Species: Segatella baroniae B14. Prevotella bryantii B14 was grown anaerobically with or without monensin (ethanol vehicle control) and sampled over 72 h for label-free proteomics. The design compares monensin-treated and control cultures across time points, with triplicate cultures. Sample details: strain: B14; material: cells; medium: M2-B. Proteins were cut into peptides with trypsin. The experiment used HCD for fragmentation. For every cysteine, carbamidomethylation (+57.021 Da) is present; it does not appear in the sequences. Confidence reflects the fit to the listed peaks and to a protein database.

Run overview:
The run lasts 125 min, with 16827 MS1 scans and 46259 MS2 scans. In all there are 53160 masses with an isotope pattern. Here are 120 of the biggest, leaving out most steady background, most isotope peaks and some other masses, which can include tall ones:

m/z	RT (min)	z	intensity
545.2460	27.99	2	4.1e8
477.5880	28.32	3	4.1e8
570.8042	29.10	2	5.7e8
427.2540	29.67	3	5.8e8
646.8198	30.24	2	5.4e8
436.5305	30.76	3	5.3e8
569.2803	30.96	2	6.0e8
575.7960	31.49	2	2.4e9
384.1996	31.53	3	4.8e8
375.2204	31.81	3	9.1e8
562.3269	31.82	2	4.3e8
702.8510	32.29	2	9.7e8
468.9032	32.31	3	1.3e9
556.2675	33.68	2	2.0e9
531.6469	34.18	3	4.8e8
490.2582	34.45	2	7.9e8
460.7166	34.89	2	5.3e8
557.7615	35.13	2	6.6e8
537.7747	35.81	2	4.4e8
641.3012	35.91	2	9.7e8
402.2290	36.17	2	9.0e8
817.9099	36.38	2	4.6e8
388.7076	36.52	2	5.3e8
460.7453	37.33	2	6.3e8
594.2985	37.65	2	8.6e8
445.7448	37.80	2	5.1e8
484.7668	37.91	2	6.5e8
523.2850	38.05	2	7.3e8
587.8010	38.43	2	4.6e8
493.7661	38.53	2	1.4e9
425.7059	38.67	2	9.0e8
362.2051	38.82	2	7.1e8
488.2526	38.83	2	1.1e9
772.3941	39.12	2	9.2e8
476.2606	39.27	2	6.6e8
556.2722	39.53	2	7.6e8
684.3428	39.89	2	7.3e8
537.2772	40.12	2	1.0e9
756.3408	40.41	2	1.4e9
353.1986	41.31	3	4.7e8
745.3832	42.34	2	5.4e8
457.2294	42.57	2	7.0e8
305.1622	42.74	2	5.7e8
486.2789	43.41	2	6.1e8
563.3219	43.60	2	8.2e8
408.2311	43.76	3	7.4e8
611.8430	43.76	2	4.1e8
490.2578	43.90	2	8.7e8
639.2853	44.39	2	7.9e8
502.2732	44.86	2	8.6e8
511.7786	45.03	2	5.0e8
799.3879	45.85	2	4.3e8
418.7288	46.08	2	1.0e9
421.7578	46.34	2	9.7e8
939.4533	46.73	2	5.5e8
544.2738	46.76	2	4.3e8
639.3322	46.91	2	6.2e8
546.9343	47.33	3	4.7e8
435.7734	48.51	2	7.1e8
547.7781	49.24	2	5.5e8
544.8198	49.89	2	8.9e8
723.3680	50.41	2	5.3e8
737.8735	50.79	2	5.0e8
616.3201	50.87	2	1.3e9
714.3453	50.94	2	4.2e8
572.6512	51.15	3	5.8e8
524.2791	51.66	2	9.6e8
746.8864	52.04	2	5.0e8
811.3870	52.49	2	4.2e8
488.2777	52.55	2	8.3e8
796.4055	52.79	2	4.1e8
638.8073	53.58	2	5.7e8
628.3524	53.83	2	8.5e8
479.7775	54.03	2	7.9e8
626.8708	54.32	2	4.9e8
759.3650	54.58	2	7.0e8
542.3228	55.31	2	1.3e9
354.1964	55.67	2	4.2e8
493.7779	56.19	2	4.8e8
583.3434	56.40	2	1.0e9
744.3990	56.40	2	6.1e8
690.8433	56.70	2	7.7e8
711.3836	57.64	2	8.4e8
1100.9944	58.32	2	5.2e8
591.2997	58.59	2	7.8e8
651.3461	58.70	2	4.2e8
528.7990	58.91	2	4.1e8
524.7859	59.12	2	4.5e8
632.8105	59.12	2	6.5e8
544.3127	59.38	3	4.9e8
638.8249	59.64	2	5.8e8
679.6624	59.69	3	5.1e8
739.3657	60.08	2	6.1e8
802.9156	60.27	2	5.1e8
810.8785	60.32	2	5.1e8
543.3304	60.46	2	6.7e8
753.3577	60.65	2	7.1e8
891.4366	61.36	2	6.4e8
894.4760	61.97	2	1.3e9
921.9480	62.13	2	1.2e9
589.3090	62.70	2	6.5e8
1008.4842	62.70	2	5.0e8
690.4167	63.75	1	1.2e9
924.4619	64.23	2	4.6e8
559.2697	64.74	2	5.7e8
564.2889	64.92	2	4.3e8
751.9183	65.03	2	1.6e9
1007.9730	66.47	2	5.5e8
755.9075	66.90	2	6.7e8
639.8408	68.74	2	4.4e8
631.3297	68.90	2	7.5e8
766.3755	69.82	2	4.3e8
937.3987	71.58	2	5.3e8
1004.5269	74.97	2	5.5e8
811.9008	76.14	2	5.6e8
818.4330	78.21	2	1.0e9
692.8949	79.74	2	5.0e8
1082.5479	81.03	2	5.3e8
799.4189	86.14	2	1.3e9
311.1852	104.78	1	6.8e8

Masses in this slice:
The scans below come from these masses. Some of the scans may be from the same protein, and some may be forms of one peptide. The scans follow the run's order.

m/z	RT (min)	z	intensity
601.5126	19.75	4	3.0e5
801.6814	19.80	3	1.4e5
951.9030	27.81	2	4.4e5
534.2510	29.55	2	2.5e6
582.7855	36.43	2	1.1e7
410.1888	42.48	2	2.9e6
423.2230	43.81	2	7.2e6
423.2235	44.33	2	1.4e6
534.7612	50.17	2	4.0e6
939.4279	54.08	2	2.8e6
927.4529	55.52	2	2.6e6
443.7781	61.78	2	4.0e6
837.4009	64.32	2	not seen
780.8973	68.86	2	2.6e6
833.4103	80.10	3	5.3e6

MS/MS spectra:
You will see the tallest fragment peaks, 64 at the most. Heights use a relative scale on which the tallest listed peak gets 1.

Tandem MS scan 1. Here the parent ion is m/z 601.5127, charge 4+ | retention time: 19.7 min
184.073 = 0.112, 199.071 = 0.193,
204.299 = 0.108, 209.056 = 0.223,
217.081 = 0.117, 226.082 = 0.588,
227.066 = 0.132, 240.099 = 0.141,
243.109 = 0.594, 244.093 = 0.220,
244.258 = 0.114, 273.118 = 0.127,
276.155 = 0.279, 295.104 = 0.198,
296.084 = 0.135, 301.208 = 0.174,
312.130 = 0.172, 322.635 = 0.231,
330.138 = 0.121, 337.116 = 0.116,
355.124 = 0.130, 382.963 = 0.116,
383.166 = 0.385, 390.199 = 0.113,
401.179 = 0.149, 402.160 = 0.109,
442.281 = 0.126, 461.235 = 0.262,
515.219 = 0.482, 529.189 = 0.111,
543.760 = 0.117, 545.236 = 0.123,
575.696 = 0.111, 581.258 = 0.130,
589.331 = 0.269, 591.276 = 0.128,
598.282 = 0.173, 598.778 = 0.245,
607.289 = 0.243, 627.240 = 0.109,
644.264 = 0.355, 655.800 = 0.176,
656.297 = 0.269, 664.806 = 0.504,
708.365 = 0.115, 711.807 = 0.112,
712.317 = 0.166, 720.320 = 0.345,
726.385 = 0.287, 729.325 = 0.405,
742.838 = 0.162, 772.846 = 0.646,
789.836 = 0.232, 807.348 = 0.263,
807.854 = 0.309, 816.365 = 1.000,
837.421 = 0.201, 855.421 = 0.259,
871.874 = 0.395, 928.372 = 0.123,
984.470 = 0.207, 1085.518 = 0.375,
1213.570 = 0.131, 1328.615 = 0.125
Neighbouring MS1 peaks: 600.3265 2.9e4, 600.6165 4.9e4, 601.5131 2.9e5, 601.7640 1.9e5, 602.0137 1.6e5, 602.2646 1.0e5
Interpreted peaks:
276.16  y2 +KE
390.20  y3 +N
461.24  y4 +A
589.33  y5 +K
726.39  y6 +H
855.42  y7 +E
984.47  y8 +E
1085.52  y9 +T
1213.57  y10 +Q
607.29  y10++
1328.62  y11 +D
664.81  y11++
729.33  y12++ +E
772.85  y13++ +S
816.37  y14++ +S
243.11  b2 +NQ
330.14  b3 +S
401.18  b4 +A
515.22  b5 +N
644.26  b6 +E
708.37  y6-H2O
837.42  y7-H2O
598.28  y10-H2O++
598.78  y10-NH3++
655.80  y11-H2O++
656.30  y11-NH3++
720.32  y12-H2O++
807.35  y14-H2O++
807.85  y14-NH3++
871.87  y15-NH3++
226.08  b2-NH3
312.13  b3-H2O
383.17  b4-H2O
627.24  b6-NH3
928.37  b9-H2O
199.07  int(SE-H2O)
217.08  int(SE)
244.09  int(NE)
273.12  int(SAN)
402.16  int(SANE)
Proposed sequence: NQSANEQSSEDQTEEHKANKE 0.99
Source protein: ATP-dependent zinc metalloprotease FtsH (ftsH, D8DT63, Segatella baroniae)

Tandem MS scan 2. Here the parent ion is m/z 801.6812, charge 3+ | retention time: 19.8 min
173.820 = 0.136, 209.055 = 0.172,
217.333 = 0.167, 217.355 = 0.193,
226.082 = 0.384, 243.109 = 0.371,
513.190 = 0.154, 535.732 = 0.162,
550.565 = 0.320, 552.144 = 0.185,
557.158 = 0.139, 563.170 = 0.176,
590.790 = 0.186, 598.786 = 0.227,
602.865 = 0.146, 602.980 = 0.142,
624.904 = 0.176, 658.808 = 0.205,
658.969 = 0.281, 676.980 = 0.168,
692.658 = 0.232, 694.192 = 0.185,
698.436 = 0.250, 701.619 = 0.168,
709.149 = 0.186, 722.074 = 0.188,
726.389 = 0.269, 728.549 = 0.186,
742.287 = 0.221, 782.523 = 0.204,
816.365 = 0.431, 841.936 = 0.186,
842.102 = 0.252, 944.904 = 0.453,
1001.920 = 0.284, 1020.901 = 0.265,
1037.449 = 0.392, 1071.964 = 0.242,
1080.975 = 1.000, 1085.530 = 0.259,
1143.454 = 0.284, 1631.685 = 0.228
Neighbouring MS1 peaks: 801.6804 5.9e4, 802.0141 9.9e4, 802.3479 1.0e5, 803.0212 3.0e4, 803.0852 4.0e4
Same neutral mass as scan 1, at another charge and at about the same time. Recurring here: that scan's b2, y6, y9 and y14++.
Interpreted peaks:
726.39  y6
1085.53  y9 +TEE
1631.69  y14
816.37  y14++
944.90  y16++ +EQ
1001.92  y17++ +N
1037.45  y18++ +A
1080.98  y19++ +S
243.11  b2 +NQ
598.79  y10-NH3++
1071.96  y19-H2O++
226.08  b2-NH3
Proposed sequence: NQSANEQSSEDQTEEHKANKE 0.90
Source protein: ATP-dependent zinc metalloprotease FtsH (ftsH, D8DT63, Segatella baroniae)

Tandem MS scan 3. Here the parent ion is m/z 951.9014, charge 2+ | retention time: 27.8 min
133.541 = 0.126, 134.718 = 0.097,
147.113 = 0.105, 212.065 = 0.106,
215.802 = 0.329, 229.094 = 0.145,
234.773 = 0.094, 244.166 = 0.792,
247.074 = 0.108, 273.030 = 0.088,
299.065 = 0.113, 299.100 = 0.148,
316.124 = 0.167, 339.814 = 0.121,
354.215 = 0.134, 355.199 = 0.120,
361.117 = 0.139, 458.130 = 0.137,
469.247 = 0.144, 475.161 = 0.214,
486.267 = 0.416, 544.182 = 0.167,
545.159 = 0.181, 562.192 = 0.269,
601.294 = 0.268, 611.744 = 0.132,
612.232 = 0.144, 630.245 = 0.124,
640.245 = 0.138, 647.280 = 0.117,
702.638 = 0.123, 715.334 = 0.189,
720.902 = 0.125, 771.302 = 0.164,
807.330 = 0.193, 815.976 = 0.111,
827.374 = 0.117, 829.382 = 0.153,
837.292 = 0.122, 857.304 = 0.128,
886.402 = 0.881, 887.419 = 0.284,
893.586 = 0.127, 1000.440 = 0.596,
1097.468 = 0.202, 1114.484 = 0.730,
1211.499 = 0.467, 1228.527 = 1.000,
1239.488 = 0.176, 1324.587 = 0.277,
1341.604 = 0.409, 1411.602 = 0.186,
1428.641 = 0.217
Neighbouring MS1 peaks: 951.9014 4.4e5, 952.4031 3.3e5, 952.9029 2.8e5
Interpreted peaks:
147.11  y1 +K
244.17  y2 +P
486.27  y4 +NQ
601.29  y5 +D
715.33  y6 +N
829.38  y7 +N
886.40  y8 +G
1000.44  y9 +N
1114.48  y10 +N
1228.53  y11 +N
1341.60  y12 +L
1428.64  y13 +S
247.07  b2 +MD
361.12  b3 +N
475.16  b4 +N
562.19  b5 +S
354.22  y3-H2O
355.20  y3-NH3
469.25  y4-NH3
1097.47  y10-NH3
1211.50  y11-NH3
1324.59  y12-NH3
1411.60  y13-NH3
458.13  b4-NH3
544.18  b5-H2O
545.16  b5-NH3
771.30  b7-H2O
229.09  int(NN)
316.12  int(NNS)
Proposed sequence: MDNNSLNNNGNNDNQPK 0.99
Source protein: ATP-dependent zinc metalloprotease FtsH (ftsH, D8DT63, Segatella baroniae)

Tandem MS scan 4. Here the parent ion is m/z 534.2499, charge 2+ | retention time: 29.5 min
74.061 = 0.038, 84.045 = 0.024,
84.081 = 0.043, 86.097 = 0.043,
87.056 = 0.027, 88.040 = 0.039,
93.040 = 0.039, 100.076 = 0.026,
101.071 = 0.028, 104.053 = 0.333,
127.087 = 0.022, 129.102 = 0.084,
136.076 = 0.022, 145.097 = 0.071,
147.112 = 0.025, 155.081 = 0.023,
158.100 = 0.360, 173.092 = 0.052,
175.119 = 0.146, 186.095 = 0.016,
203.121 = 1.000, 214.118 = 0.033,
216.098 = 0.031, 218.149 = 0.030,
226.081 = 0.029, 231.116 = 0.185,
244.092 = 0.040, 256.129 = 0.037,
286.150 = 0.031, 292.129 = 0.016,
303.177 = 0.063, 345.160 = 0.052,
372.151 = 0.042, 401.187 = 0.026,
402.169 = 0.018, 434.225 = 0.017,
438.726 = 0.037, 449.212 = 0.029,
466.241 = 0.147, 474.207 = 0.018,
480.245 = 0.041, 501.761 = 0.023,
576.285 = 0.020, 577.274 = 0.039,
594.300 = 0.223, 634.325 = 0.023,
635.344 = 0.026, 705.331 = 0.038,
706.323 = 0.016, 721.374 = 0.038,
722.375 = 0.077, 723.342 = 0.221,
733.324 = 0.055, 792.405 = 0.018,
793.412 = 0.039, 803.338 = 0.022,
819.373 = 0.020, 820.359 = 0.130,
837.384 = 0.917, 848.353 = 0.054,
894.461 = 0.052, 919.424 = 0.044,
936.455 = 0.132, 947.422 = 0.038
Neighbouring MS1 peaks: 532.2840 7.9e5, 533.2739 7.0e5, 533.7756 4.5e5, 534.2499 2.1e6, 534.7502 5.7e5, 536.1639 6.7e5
Interpreted peaks:
175.12  y1 +R
303.18  y2 +Q
466.24  y3 +Y
594.30  y4 +Q
723.34  y5 +E
837.38  y6 +N
936.46  y7 +V
231.12  b2 +MV
345.16  b3 +N
474.21  b4 +E
286.15  y2-NH3
449.21  y3-NH3
576.29  y4-H2O
577.27  y4-NH3
705.33  y5-H2O
706.32  y5-NH3
819.37  y6-H2O
820.36  y6-NH3
919.42  y7-NH3
203.12  a2
214.12  int(VN)
216.10  int(NE-CO)
226.08  int(NE-H2O)
244.09  int(NE)
292.13  int(QY)
372.15  int(NEQ)
84.05  imm(E-H2O)
87.06  imm(N)
101.07  imm(Q)
104.05  imm(M)
136.08  imm(Y)
Proposed sequence: MVNEQYQR 0.99
Source protein: ATP-dependent zinc metalloprotease FtsH (ftsH, D8DT63, Segatella baroniae)

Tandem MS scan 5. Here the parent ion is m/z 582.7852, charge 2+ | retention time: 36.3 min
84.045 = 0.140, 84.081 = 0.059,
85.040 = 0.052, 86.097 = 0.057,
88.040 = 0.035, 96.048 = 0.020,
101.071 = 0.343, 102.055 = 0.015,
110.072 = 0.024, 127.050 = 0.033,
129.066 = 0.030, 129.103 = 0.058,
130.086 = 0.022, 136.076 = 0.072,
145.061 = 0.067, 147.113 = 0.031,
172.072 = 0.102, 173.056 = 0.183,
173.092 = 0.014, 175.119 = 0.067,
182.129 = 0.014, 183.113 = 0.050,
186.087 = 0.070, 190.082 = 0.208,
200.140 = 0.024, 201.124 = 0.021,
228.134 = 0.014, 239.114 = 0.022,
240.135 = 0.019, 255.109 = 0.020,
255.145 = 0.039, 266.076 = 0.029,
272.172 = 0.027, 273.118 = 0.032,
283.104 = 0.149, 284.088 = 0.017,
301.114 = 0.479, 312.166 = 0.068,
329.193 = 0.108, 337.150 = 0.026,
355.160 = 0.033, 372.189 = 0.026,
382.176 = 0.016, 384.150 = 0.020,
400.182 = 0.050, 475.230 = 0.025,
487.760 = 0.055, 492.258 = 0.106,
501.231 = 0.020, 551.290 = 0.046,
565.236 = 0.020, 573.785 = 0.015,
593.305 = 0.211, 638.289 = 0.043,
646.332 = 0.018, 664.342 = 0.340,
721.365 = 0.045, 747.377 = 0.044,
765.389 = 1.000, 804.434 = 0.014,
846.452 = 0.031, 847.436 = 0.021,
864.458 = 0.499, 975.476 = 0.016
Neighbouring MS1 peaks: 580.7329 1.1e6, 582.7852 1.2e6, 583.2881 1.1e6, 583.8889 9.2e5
Interpreted peaks:
175.12  y1 +R
272.17  y2 +P
329.19  y3 +G
492.26  y4 +Y
593.31  y5 +T
664.34  y6 +A
765.39  y7 +T
864.46  y8 +V
173.06  b2 +DG
301.11  b3 +Q
400.18  b4 +V
501.23  b5 +T
255.15  y2-NH3
312.17  y3-NH3
475.23  y4-NH3
646.33  y6-H2O
747.38  y7-H2O
846.45  y8-H2O
847.44  y8-NH3
487.76  y9-H2O++
283.10  b3-H2O
284.09  b3-NH3
382.18  b4-H2O
88.04  a1
145.06  a2
273.12  a3
372.19  a4
573.79  parent-H2O++
173.09  int(TA)
183.11  int(VT-H2O)
186.09  int(GQ)
200.14  int(QV-CO)
201.12  int(VT)
228.13  int(QV)
84.05  imm(Q-NH3)
101.07  imm(Q)
136.08  imm(Y)
Proposed sequence: DGQVTATYGPR 0.99
Source protein: Putative lipoprotein (PBR_2680, D8DX57, Segatella baroniae)

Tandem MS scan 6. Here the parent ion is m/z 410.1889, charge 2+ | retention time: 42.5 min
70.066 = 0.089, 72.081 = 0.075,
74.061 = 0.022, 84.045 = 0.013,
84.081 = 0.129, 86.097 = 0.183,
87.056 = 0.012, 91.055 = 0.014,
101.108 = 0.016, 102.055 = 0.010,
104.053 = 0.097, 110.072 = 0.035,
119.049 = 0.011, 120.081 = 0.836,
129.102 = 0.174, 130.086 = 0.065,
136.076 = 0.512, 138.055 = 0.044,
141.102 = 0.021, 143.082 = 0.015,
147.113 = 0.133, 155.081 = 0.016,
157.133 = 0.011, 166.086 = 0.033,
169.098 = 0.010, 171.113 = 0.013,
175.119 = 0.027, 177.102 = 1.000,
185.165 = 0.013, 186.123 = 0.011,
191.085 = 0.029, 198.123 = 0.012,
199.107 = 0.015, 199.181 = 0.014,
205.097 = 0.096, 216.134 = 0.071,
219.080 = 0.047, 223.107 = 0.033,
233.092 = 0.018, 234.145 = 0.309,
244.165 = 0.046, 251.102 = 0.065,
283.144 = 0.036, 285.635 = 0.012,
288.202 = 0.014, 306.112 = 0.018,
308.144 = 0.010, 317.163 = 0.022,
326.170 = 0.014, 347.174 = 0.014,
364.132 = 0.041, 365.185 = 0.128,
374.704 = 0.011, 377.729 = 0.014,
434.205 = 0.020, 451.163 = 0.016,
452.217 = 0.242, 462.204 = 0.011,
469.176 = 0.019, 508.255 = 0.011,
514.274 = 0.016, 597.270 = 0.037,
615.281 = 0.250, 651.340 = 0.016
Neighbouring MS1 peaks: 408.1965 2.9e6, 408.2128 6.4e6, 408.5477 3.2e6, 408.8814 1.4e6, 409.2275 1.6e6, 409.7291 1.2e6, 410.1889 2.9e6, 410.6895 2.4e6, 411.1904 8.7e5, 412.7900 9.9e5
Interpreted peaks:
147.11  y1 +K
234.15  y2 +S
365.19  y3 +M
452.22  y4 +S
615.28  y5 +Y
308.14  y5++
205.10  b2 +GF
129.10  y1-H2O
130.09  y1-NH3
216.13  y2-H2O
347.17  y3-H2O
434.21  y4-H2O
597.27  y5-H2O
177.10  a2
191.09  int(SM-CO)
219.08  int(SM)
223.11  int(YS-CO)
233.09  int(YS-H2O)
251.10  int(YS)
306.11  int(SMS)
469.18  int(YSMS)
84.08  imm(K-NH3)
101.11  imm(K)
104.05  imm(M)
120.08  imm(F)
136.08  imm(Y)
Proposed sequence: GFYSMSK 0.85
Source protein: Putative lipoprotein (PBR_2680, D8DX57, Segatella baroniae)

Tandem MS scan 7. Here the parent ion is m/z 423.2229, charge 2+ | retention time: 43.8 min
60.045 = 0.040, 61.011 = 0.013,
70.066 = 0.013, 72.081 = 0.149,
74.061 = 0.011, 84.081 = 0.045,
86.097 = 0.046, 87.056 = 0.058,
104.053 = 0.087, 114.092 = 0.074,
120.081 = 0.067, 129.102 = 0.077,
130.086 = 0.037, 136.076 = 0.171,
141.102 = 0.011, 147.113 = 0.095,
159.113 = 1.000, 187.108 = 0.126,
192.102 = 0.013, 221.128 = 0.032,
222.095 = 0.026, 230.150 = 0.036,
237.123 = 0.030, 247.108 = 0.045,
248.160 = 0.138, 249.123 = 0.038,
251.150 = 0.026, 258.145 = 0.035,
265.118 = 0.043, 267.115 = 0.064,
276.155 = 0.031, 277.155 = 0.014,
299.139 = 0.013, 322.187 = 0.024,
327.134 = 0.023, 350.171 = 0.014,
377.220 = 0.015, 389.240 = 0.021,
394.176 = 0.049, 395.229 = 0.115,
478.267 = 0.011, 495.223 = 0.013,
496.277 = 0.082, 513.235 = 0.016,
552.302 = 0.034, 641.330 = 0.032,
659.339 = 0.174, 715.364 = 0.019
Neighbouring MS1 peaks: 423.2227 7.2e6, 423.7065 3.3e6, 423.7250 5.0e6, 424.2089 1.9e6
Interpreted peaks:
147.11  y1 +K
248.16  y2 +T
395.23  y3 +F
496.28  y4 +T
659.34  y5 +Y
187.11  b2 +SV
350.17  b3 +Y
129.10  y1-H2O
130.09  y1-NH3
230.15  y2-H2O
377.22  y3-H2O
478.27  y4-H2O
641.33  y5-H2O
60.05  a1
159.11  a2
221.13  int(TF-CO)
237.12  int(YT-CO)
247.11  int(YT-H2O)
249.12  int(TF)
265.12  int(YT)
513.24  int(YTFT)
72.08  imm(V)
74.06  imm(T)
84.08  imm(K-NH3)
120.08  imm(F)
136.08  imm(Y)
Proposed sequence: SVYTFTK 0.99
Source protein: Putative lipoprotein (PBR_2680, D8DX57, Segatella baroniae)

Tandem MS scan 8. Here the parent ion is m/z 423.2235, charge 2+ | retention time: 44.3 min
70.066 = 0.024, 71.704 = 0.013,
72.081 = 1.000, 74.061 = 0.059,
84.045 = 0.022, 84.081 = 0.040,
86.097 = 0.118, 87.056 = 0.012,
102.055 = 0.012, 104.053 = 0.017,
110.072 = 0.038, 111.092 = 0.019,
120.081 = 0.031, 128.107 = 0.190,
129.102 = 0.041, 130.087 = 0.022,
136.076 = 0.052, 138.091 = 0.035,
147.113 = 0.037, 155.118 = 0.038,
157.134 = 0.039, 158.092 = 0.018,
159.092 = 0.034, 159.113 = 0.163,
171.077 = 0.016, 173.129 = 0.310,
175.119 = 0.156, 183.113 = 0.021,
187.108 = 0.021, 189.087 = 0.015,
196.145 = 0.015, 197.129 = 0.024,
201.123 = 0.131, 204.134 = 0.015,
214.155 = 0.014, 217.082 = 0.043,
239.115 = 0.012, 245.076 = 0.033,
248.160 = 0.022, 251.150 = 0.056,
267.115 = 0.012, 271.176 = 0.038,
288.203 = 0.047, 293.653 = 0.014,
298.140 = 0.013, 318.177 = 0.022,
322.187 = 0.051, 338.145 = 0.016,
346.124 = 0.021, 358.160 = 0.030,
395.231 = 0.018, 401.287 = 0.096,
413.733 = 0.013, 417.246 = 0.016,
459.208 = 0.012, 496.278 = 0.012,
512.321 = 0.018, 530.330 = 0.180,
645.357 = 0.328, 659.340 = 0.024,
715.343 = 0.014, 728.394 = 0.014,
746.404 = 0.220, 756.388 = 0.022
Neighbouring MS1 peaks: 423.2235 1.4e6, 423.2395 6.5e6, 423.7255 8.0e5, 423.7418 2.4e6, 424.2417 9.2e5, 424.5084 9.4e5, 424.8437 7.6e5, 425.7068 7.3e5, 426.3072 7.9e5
The same precursor as scan 7. Shared peaks include scan 7's b2, y1, y2, y3, y4 and y5.
Interpreted peaks:
147.11  y1 +K
248.16  y2 +T
395.23  y3 +F
496.28  y4 +T
659.34  y5 +Y
187.11  b2 +SV
129.10  y1-H2O
130.09  y1-NH3
159.11  a2
72.08  imm(V)
74.06  imm(T)
84.08  imm(K-NH3)
120.08  imm(F)
136.08  imm(Y)
Proposed sequence: SVYTFTK 0.98
Source protein: Putative lipoprotein (PBR_2680, D8DX57, Segatella baroniae)

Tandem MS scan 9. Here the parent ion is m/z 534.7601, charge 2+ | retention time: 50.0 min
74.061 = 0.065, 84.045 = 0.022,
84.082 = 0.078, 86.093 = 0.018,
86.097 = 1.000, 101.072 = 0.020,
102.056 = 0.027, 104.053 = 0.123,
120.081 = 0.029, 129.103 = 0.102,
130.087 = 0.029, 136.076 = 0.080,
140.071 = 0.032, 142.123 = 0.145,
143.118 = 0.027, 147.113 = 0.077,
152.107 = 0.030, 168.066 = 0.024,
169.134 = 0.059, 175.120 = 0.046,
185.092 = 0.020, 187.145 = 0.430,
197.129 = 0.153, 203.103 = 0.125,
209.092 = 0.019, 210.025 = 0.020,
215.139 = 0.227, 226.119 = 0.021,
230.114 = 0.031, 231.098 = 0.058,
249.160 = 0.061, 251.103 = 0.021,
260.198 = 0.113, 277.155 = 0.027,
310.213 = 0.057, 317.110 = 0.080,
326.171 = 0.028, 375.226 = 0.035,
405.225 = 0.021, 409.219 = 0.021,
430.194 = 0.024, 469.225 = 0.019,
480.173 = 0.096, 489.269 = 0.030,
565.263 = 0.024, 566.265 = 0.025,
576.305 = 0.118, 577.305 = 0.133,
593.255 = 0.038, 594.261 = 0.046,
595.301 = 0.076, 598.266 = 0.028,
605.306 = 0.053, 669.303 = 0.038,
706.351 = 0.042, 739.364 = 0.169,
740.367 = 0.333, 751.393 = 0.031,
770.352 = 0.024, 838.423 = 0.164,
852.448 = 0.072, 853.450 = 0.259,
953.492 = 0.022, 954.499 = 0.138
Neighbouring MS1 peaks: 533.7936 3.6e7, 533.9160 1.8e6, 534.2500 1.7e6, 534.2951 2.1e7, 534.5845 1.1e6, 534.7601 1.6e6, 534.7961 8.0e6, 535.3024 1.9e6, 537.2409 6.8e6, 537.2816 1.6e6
Interpreted peaks:
175.12  y1 +R
409.22  y3 +AY
595.30  y4 +W
751.39  y6 +GV
838.42  y7 +S
231.10  b2 +TE
74.06  a1
203.10  a2
84.05  imm(E-H2O)
102.06  imm(E)
136.08  imm(Y)
Proposed sequence: TESGVWAYR 0.90
Source protein: Putative lipoprotein (PBR_2680, D8DX57, Segatella baroniae)
Likely also present: ITIYSNDIK, 2+, precursor 533.79. Ions: y1 147.11, b2 215.14, y2 260.20, y3 375.23, y4 489.27, y5 576.31, y6 739.36, y7 852.45, y8 953.49

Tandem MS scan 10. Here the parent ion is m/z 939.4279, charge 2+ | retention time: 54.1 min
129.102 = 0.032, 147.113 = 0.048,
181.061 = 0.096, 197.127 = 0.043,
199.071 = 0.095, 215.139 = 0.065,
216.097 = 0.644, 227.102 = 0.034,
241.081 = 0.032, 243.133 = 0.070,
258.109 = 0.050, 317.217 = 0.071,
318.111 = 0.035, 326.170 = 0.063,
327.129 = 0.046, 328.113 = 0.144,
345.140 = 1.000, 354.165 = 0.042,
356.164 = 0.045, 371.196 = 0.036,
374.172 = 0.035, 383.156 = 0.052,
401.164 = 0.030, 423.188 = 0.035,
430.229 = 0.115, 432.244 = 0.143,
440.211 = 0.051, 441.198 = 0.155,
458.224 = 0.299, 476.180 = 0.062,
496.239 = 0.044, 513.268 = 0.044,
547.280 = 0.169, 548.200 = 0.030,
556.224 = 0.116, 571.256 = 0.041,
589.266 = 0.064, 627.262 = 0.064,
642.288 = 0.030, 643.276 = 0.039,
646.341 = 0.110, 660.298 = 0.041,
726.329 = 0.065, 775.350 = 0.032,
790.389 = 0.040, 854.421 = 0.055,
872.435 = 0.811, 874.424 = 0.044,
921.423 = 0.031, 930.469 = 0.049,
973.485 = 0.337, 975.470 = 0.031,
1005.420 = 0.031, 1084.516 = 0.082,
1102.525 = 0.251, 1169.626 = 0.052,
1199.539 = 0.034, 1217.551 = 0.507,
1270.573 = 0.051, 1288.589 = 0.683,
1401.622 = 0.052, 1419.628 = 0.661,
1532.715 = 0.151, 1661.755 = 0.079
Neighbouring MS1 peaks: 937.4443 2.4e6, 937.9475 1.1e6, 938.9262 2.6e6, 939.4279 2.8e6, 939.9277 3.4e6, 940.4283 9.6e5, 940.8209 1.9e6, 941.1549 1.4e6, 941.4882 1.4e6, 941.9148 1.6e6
Interpreted peaks:
147.11  y1 +K
317.22  y3 +AV
432.24  y4 +D
646.34  y6 +VD
872.44  y8 +PE
973.49  y9 +T
1102.53  y10 +E
1217.55  y11 +D
1288.59  y12 +A
1419.63  y13 +M
1532.72  y14 +I
1661.76  y15 +E
216.10  b2 +SQ
345.14  b3 +E
458.22  b4 +I
589.27  b5 +M
660.30  b6 +A
1005.42  b9 +DET
129.10  y1-H2O
854.42  y8-H2O
1084.52  y10-H2O
1199.54  y11-H2O
1270.57  y12-H2O
1401.62  y13-H2O
199.07  b2-NH3
327.13  b3-H2O
328.11  b3-NH3
440.21  b4-H2O
441.20  b4-NH3
571.26  b5-H2O
642.29  b6-H2O
643.28  b6-NH3
430.23  a4
215.14  int(EI-CO)
227.10  int(PE)
243.13  int(EI)
258.11  int(QE)
318.11  int(MAD)
326.17  int(PEV)
356.16  int(EIM-H2O)
374.17  int(EIM)
401.16  int(VDDA)
556.22  int(PEVDD)
627.26  int(PEVDDA)
Proposed sequence: SQEIMADETPEVDDAVK via the M+1 peak 0.99
Source protein: ATP-dependent zinc metalloprotease FtsH (ftsH, D8DT63, Segatella baroniae)

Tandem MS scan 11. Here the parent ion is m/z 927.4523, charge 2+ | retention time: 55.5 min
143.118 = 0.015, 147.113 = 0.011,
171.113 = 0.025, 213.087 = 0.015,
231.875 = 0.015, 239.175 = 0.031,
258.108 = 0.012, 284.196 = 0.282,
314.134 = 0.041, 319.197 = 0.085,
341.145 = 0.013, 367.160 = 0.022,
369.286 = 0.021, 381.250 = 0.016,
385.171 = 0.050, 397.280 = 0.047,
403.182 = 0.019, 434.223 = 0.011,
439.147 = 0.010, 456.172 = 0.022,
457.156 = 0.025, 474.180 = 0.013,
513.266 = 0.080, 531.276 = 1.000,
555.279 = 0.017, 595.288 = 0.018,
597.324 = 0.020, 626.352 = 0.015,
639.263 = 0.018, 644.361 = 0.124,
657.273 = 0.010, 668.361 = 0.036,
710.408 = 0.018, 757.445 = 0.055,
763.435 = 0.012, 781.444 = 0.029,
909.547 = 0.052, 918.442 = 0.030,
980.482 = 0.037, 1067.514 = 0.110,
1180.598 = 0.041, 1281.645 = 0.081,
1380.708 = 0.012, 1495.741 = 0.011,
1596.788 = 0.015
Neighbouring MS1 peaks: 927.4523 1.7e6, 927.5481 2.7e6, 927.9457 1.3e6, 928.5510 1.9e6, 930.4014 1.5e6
Interpreted peaks:
595.29  y5
980.48  y9
1067.51  y10 +S
1180.60  y11 +I
1281.65  y12 +T
1380.71  y13 +V
1495.74  y14 +D
1596.79  y15 +T
258.11  b2 +QE
474.18  b4 +TD
341.15  b3-H2O
456.17  b4-H2O
457.16  b4-NH3
657.27  b6-NH3
918.44  parent-H2O++
Proposed sequence: QETDVTISGNTITMTSR 0.99
Source protein: Putative lipoprotein (PBR_2680, D8DX57, Segatella baroniae)

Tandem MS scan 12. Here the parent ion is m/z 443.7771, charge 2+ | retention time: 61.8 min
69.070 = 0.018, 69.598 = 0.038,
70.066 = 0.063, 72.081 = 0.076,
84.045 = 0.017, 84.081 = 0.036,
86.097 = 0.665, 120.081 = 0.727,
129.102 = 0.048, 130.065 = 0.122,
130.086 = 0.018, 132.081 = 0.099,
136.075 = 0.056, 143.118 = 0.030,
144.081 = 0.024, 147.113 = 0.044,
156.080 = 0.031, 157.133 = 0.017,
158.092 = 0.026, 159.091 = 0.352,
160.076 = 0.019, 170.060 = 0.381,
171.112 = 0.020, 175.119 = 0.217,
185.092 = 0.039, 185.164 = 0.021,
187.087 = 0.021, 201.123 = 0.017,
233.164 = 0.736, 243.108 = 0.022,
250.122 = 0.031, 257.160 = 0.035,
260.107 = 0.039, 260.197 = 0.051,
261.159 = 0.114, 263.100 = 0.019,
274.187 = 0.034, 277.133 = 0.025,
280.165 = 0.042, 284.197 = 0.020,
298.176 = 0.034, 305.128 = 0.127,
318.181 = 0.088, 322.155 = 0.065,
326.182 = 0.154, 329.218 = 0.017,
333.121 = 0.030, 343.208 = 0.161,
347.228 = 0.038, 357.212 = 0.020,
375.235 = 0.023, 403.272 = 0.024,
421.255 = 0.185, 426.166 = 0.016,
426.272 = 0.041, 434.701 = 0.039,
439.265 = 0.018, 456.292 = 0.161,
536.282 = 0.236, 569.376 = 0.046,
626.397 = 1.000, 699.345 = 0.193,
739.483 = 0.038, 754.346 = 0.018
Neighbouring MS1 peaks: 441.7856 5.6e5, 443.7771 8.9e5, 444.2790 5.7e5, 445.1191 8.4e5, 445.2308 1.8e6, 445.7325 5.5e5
Interpreted peaks:
175.12  y1 +R
343.21  y3 +PA
456.29  y4 +I
569.38  y5 +I
626.40  y6 +G
739.48  y7 +I
261.16  b2 +FI
318.18  b3 +G
158.09  y1-NH3
326.18  y3-NH3
439.27  y4-NH3
233.16  a2
143.12  int(IG-CO)
171.11  int(IG)
284.20  int(IGI)
70.07  imm(P)
86.10  imm(L/I)
120.08  imm(F)
Proposed sequence: FIGIIPAR 0.99
Source protein: 3-deoxy-manno-octulosonate cytidylyltransferase (kdsB, D8DYX7, Segatella baroniae)

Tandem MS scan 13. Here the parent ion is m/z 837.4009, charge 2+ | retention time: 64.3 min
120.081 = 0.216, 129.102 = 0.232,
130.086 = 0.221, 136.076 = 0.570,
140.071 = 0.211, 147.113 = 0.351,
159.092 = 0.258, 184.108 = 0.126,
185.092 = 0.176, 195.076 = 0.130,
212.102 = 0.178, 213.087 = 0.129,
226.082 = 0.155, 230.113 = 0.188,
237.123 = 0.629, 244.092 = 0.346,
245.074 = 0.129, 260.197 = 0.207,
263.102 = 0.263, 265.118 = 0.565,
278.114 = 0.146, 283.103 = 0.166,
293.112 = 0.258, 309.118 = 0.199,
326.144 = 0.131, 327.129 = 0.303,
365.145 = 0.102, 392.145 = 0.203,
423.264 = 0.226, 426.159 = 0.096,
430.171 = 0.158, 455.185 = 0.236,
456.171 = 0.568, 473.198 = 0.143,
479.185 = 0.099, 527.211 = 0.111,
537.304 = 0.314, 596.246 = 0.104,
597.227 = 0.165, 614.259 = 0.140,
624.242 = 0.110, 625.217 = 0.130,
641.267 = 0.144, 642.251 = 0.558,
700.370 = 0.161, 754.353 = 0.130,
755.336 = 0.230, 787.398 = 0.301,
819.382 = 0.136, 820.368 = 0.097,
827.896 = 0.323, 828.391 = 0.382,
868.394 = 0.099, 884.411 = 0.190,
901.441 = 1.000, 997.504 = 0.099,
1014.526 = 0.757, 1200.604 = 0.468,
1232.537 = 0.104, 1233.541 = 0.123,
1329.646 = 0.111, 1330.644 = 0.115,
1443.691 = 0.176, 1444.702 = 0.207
Interpreted peaks:
147.11  y1 +K
260.20  y2 +I
423.26  y3 +Y
537.30  y4 +N
700.37  y5 +Y
787.40  y6 +S
901.44  y7 +N
1014.53  y8 +I
1200.60  y9 +W
1329.65  y10 +E
1443.69  y11 +N
230.11  b2 +QT
473.20  b4 +NE
129.10  y1-H2O
130.09  y1-NH3
884.41  y7-NH3
997.50  y8-NH3
212.10  b2-H2O
213.09  b2-NH3
326.14  b3-H2O
327.13  b3-NH3
455.19  b4-H2O
456.17  b4-NH3
641.27  b5-H2O
642.25  b5-NH3
754.35  b6-H2O
755.34  b6-NH3
868.39  b7-H2O
1232.54  b10-H2O
827.90  parent-H2O++
828.39  parent-NH3++
226.08  int(NE-H2O)
244.09  int(NE)
278.11  int(YN)
365.15  int(NSY)
430.17  int(NEW)
479.19  int(NSYN)
136.08  imm(Y)
159.09  imm(W)
1233.54  b10-H2O M+1
1330.64  y10 M+1
1444.70  y11 M+1
Proposed sequence: QTNEWINSYNYIK via the M+1 peak 0.99
Source protein: 3-deoxy-manno-octulosonate cytidylyltransferase (kdsB, D8DYX7, Segatella baroniae)

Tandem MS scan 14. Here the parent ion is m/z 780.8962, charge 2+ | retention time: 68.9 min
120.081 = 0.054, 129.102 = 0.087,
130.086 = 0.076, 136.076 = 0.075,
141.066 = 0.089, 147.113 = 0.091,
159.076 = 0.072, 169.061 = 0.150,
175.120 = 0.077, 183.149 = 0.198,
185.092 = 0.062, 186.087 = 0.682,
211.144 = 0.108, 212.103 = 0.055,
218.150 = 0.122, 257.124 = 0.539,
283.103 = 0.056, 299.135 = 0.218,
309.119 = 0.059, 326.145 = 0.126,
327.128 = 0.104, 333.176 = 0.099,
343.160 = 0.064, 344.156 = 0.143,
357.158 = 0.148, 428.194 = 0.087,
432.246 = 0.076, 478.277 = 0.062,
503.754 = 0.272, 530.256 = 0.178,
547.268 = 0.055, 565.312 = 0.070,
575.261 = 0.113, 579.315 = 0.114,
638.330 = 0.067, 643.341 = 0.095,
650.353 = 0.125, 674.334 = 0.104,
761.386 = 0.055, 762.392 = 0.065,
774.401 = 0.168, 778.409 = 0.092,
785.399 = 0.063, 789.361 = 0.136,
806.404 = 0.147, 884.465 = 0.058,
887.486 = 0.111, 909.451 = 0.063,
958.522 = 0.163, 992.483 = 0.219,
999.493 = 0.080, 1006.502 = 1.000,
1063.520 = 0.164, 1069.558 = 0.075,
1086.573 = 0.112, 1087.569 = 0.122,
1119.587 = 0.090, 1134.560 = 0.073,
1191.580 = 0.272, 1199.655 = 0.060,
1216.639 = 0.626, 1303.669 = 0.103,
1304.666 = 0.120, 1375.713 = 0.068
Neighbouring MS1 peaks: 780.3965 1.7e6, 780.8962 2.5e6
Interpreted peaks:
175.12  y1 +R
530.26  y4 +PEE
643.34  y5 +L
806.40  y6 +Y
992.48  y7 +W
1063.52  y8 +A
1134.56  y9 +A
1191.58  y10 +G
1304.67  y11 +L
186.09  b2 +GQ
257.12  b3 +A
169.06  b2-NH3
136.08  imm(Y)
Proposed sequence: GQALGAAWYLPEER 0.99
Source protein: ATP-dependent zinc metalloprotease FtsH (ftsH, D8DT63, Segatella baroniae)

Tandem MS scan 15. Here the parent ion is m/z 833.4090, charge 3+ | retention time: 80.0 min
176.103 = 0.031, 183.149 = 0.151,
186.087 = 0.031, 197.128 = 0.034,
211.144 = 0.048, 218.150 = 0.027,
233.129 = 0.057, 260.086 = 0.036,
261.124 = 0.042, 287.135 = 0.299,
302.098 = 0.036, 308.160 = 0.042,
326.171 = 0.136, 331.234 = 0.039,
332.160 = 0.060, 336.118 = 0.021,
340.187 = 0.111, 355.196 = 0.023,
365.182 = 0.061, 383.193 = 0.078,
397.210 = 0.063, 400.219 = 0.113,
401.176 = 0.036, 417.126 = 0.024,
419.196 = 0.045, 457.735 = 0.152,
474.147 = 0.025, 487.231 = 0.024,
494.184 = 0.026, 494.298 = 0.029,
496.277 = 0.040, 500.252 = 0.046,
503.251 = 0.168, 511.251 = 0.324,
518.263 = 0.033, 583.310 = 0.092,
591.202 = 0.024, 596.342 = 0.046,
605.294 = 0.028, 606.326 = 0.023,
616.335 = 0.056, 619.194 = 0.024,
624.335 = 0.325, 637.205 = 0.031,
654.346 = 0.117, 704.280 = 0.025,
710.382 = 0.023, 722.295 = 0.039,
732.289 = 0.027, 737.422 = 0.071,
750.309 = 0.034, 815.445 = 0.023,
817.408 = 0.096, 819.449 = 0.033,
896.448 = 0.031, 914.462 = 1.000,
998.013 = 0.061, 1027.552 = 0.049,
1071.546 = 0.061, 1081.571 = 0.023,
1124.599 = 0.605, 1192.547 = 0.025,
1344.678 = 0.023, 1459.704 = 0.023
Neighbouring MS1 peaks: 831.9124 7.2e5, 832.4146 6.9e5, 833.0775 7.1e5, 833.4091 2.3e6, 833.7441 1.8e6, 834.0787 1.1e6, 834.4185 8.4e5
Interpreted peaks: no ion series assigned
Proposed sequence: unidentified

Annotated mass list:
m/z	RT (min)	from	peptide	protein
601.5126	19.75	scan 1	NQSANEQSSEDQTEEHKANKE	ftsH
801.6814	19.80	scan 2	NQSANEQSSEDQTEEHKANKE	ftsH
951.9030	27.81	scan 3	MDNNSLNNNGNNDNQPK	ftsH
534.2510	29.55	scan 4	MVNEQYQR	ftsH
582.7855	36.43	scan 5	DGQVTATYGPR	Putative lipoprotein (D8DX57)
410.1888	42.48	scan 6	GFYSMSK	Putative lipoprotein (D8DX57)
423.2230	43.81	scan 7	SVYTFTK	Putative lipoprotein (D8DX57)
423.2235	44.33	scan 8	SVYTFTK	Putative lipoprotein (D8DX57)
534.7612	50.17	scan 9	TESGVWAYR	Putative lipoprotein (D8DX57)
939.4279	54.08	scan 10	SQEIMADETPEVDDAVK via the M+1 peak	ftsH
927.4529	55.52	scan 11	QETDVTISGNTITMTSR	Putative lipoprotein (D8DX57)
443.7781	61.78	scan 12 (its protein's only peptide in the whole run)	FIGIIPAR	kdsB (rests on one peptide)
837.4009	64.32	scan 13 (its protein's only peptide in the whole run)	QTNEWINSYNYIK via the M+1 peak	kdsB (rests on one peptide)
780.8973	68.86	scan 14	GQALGAAWYLPEER	ftsH
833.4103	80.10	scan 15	no label	-

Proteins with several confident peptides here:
- Scans 1, 2, 3, 4, 10 and 14: 5 peptides of ATP-dependent zinc metalloprotease FtsH (ftsH, D8DT63, Segatella baroniae). These scans cover residues 1-17, 489-502, 591-598, 641-657 and 675-695 of its 695 residues.
- Scans 5, 6, 7, 8, 9 and 11: 5 peptides of Putative lipoprotein (PBR_2680, D8DX57, Segatella baroniae). These scans cover residues 60-66, 74-106 and 138-148 of its 271 residues.
- Scans 12 and 13: 2 peptides of 3-deoxy-manno-octulosonate cytidylyltransferase (kdsB, D8DYX7, Segatella baroniae). These scans cover residues 3-10 and 165-177 of its 247 residues.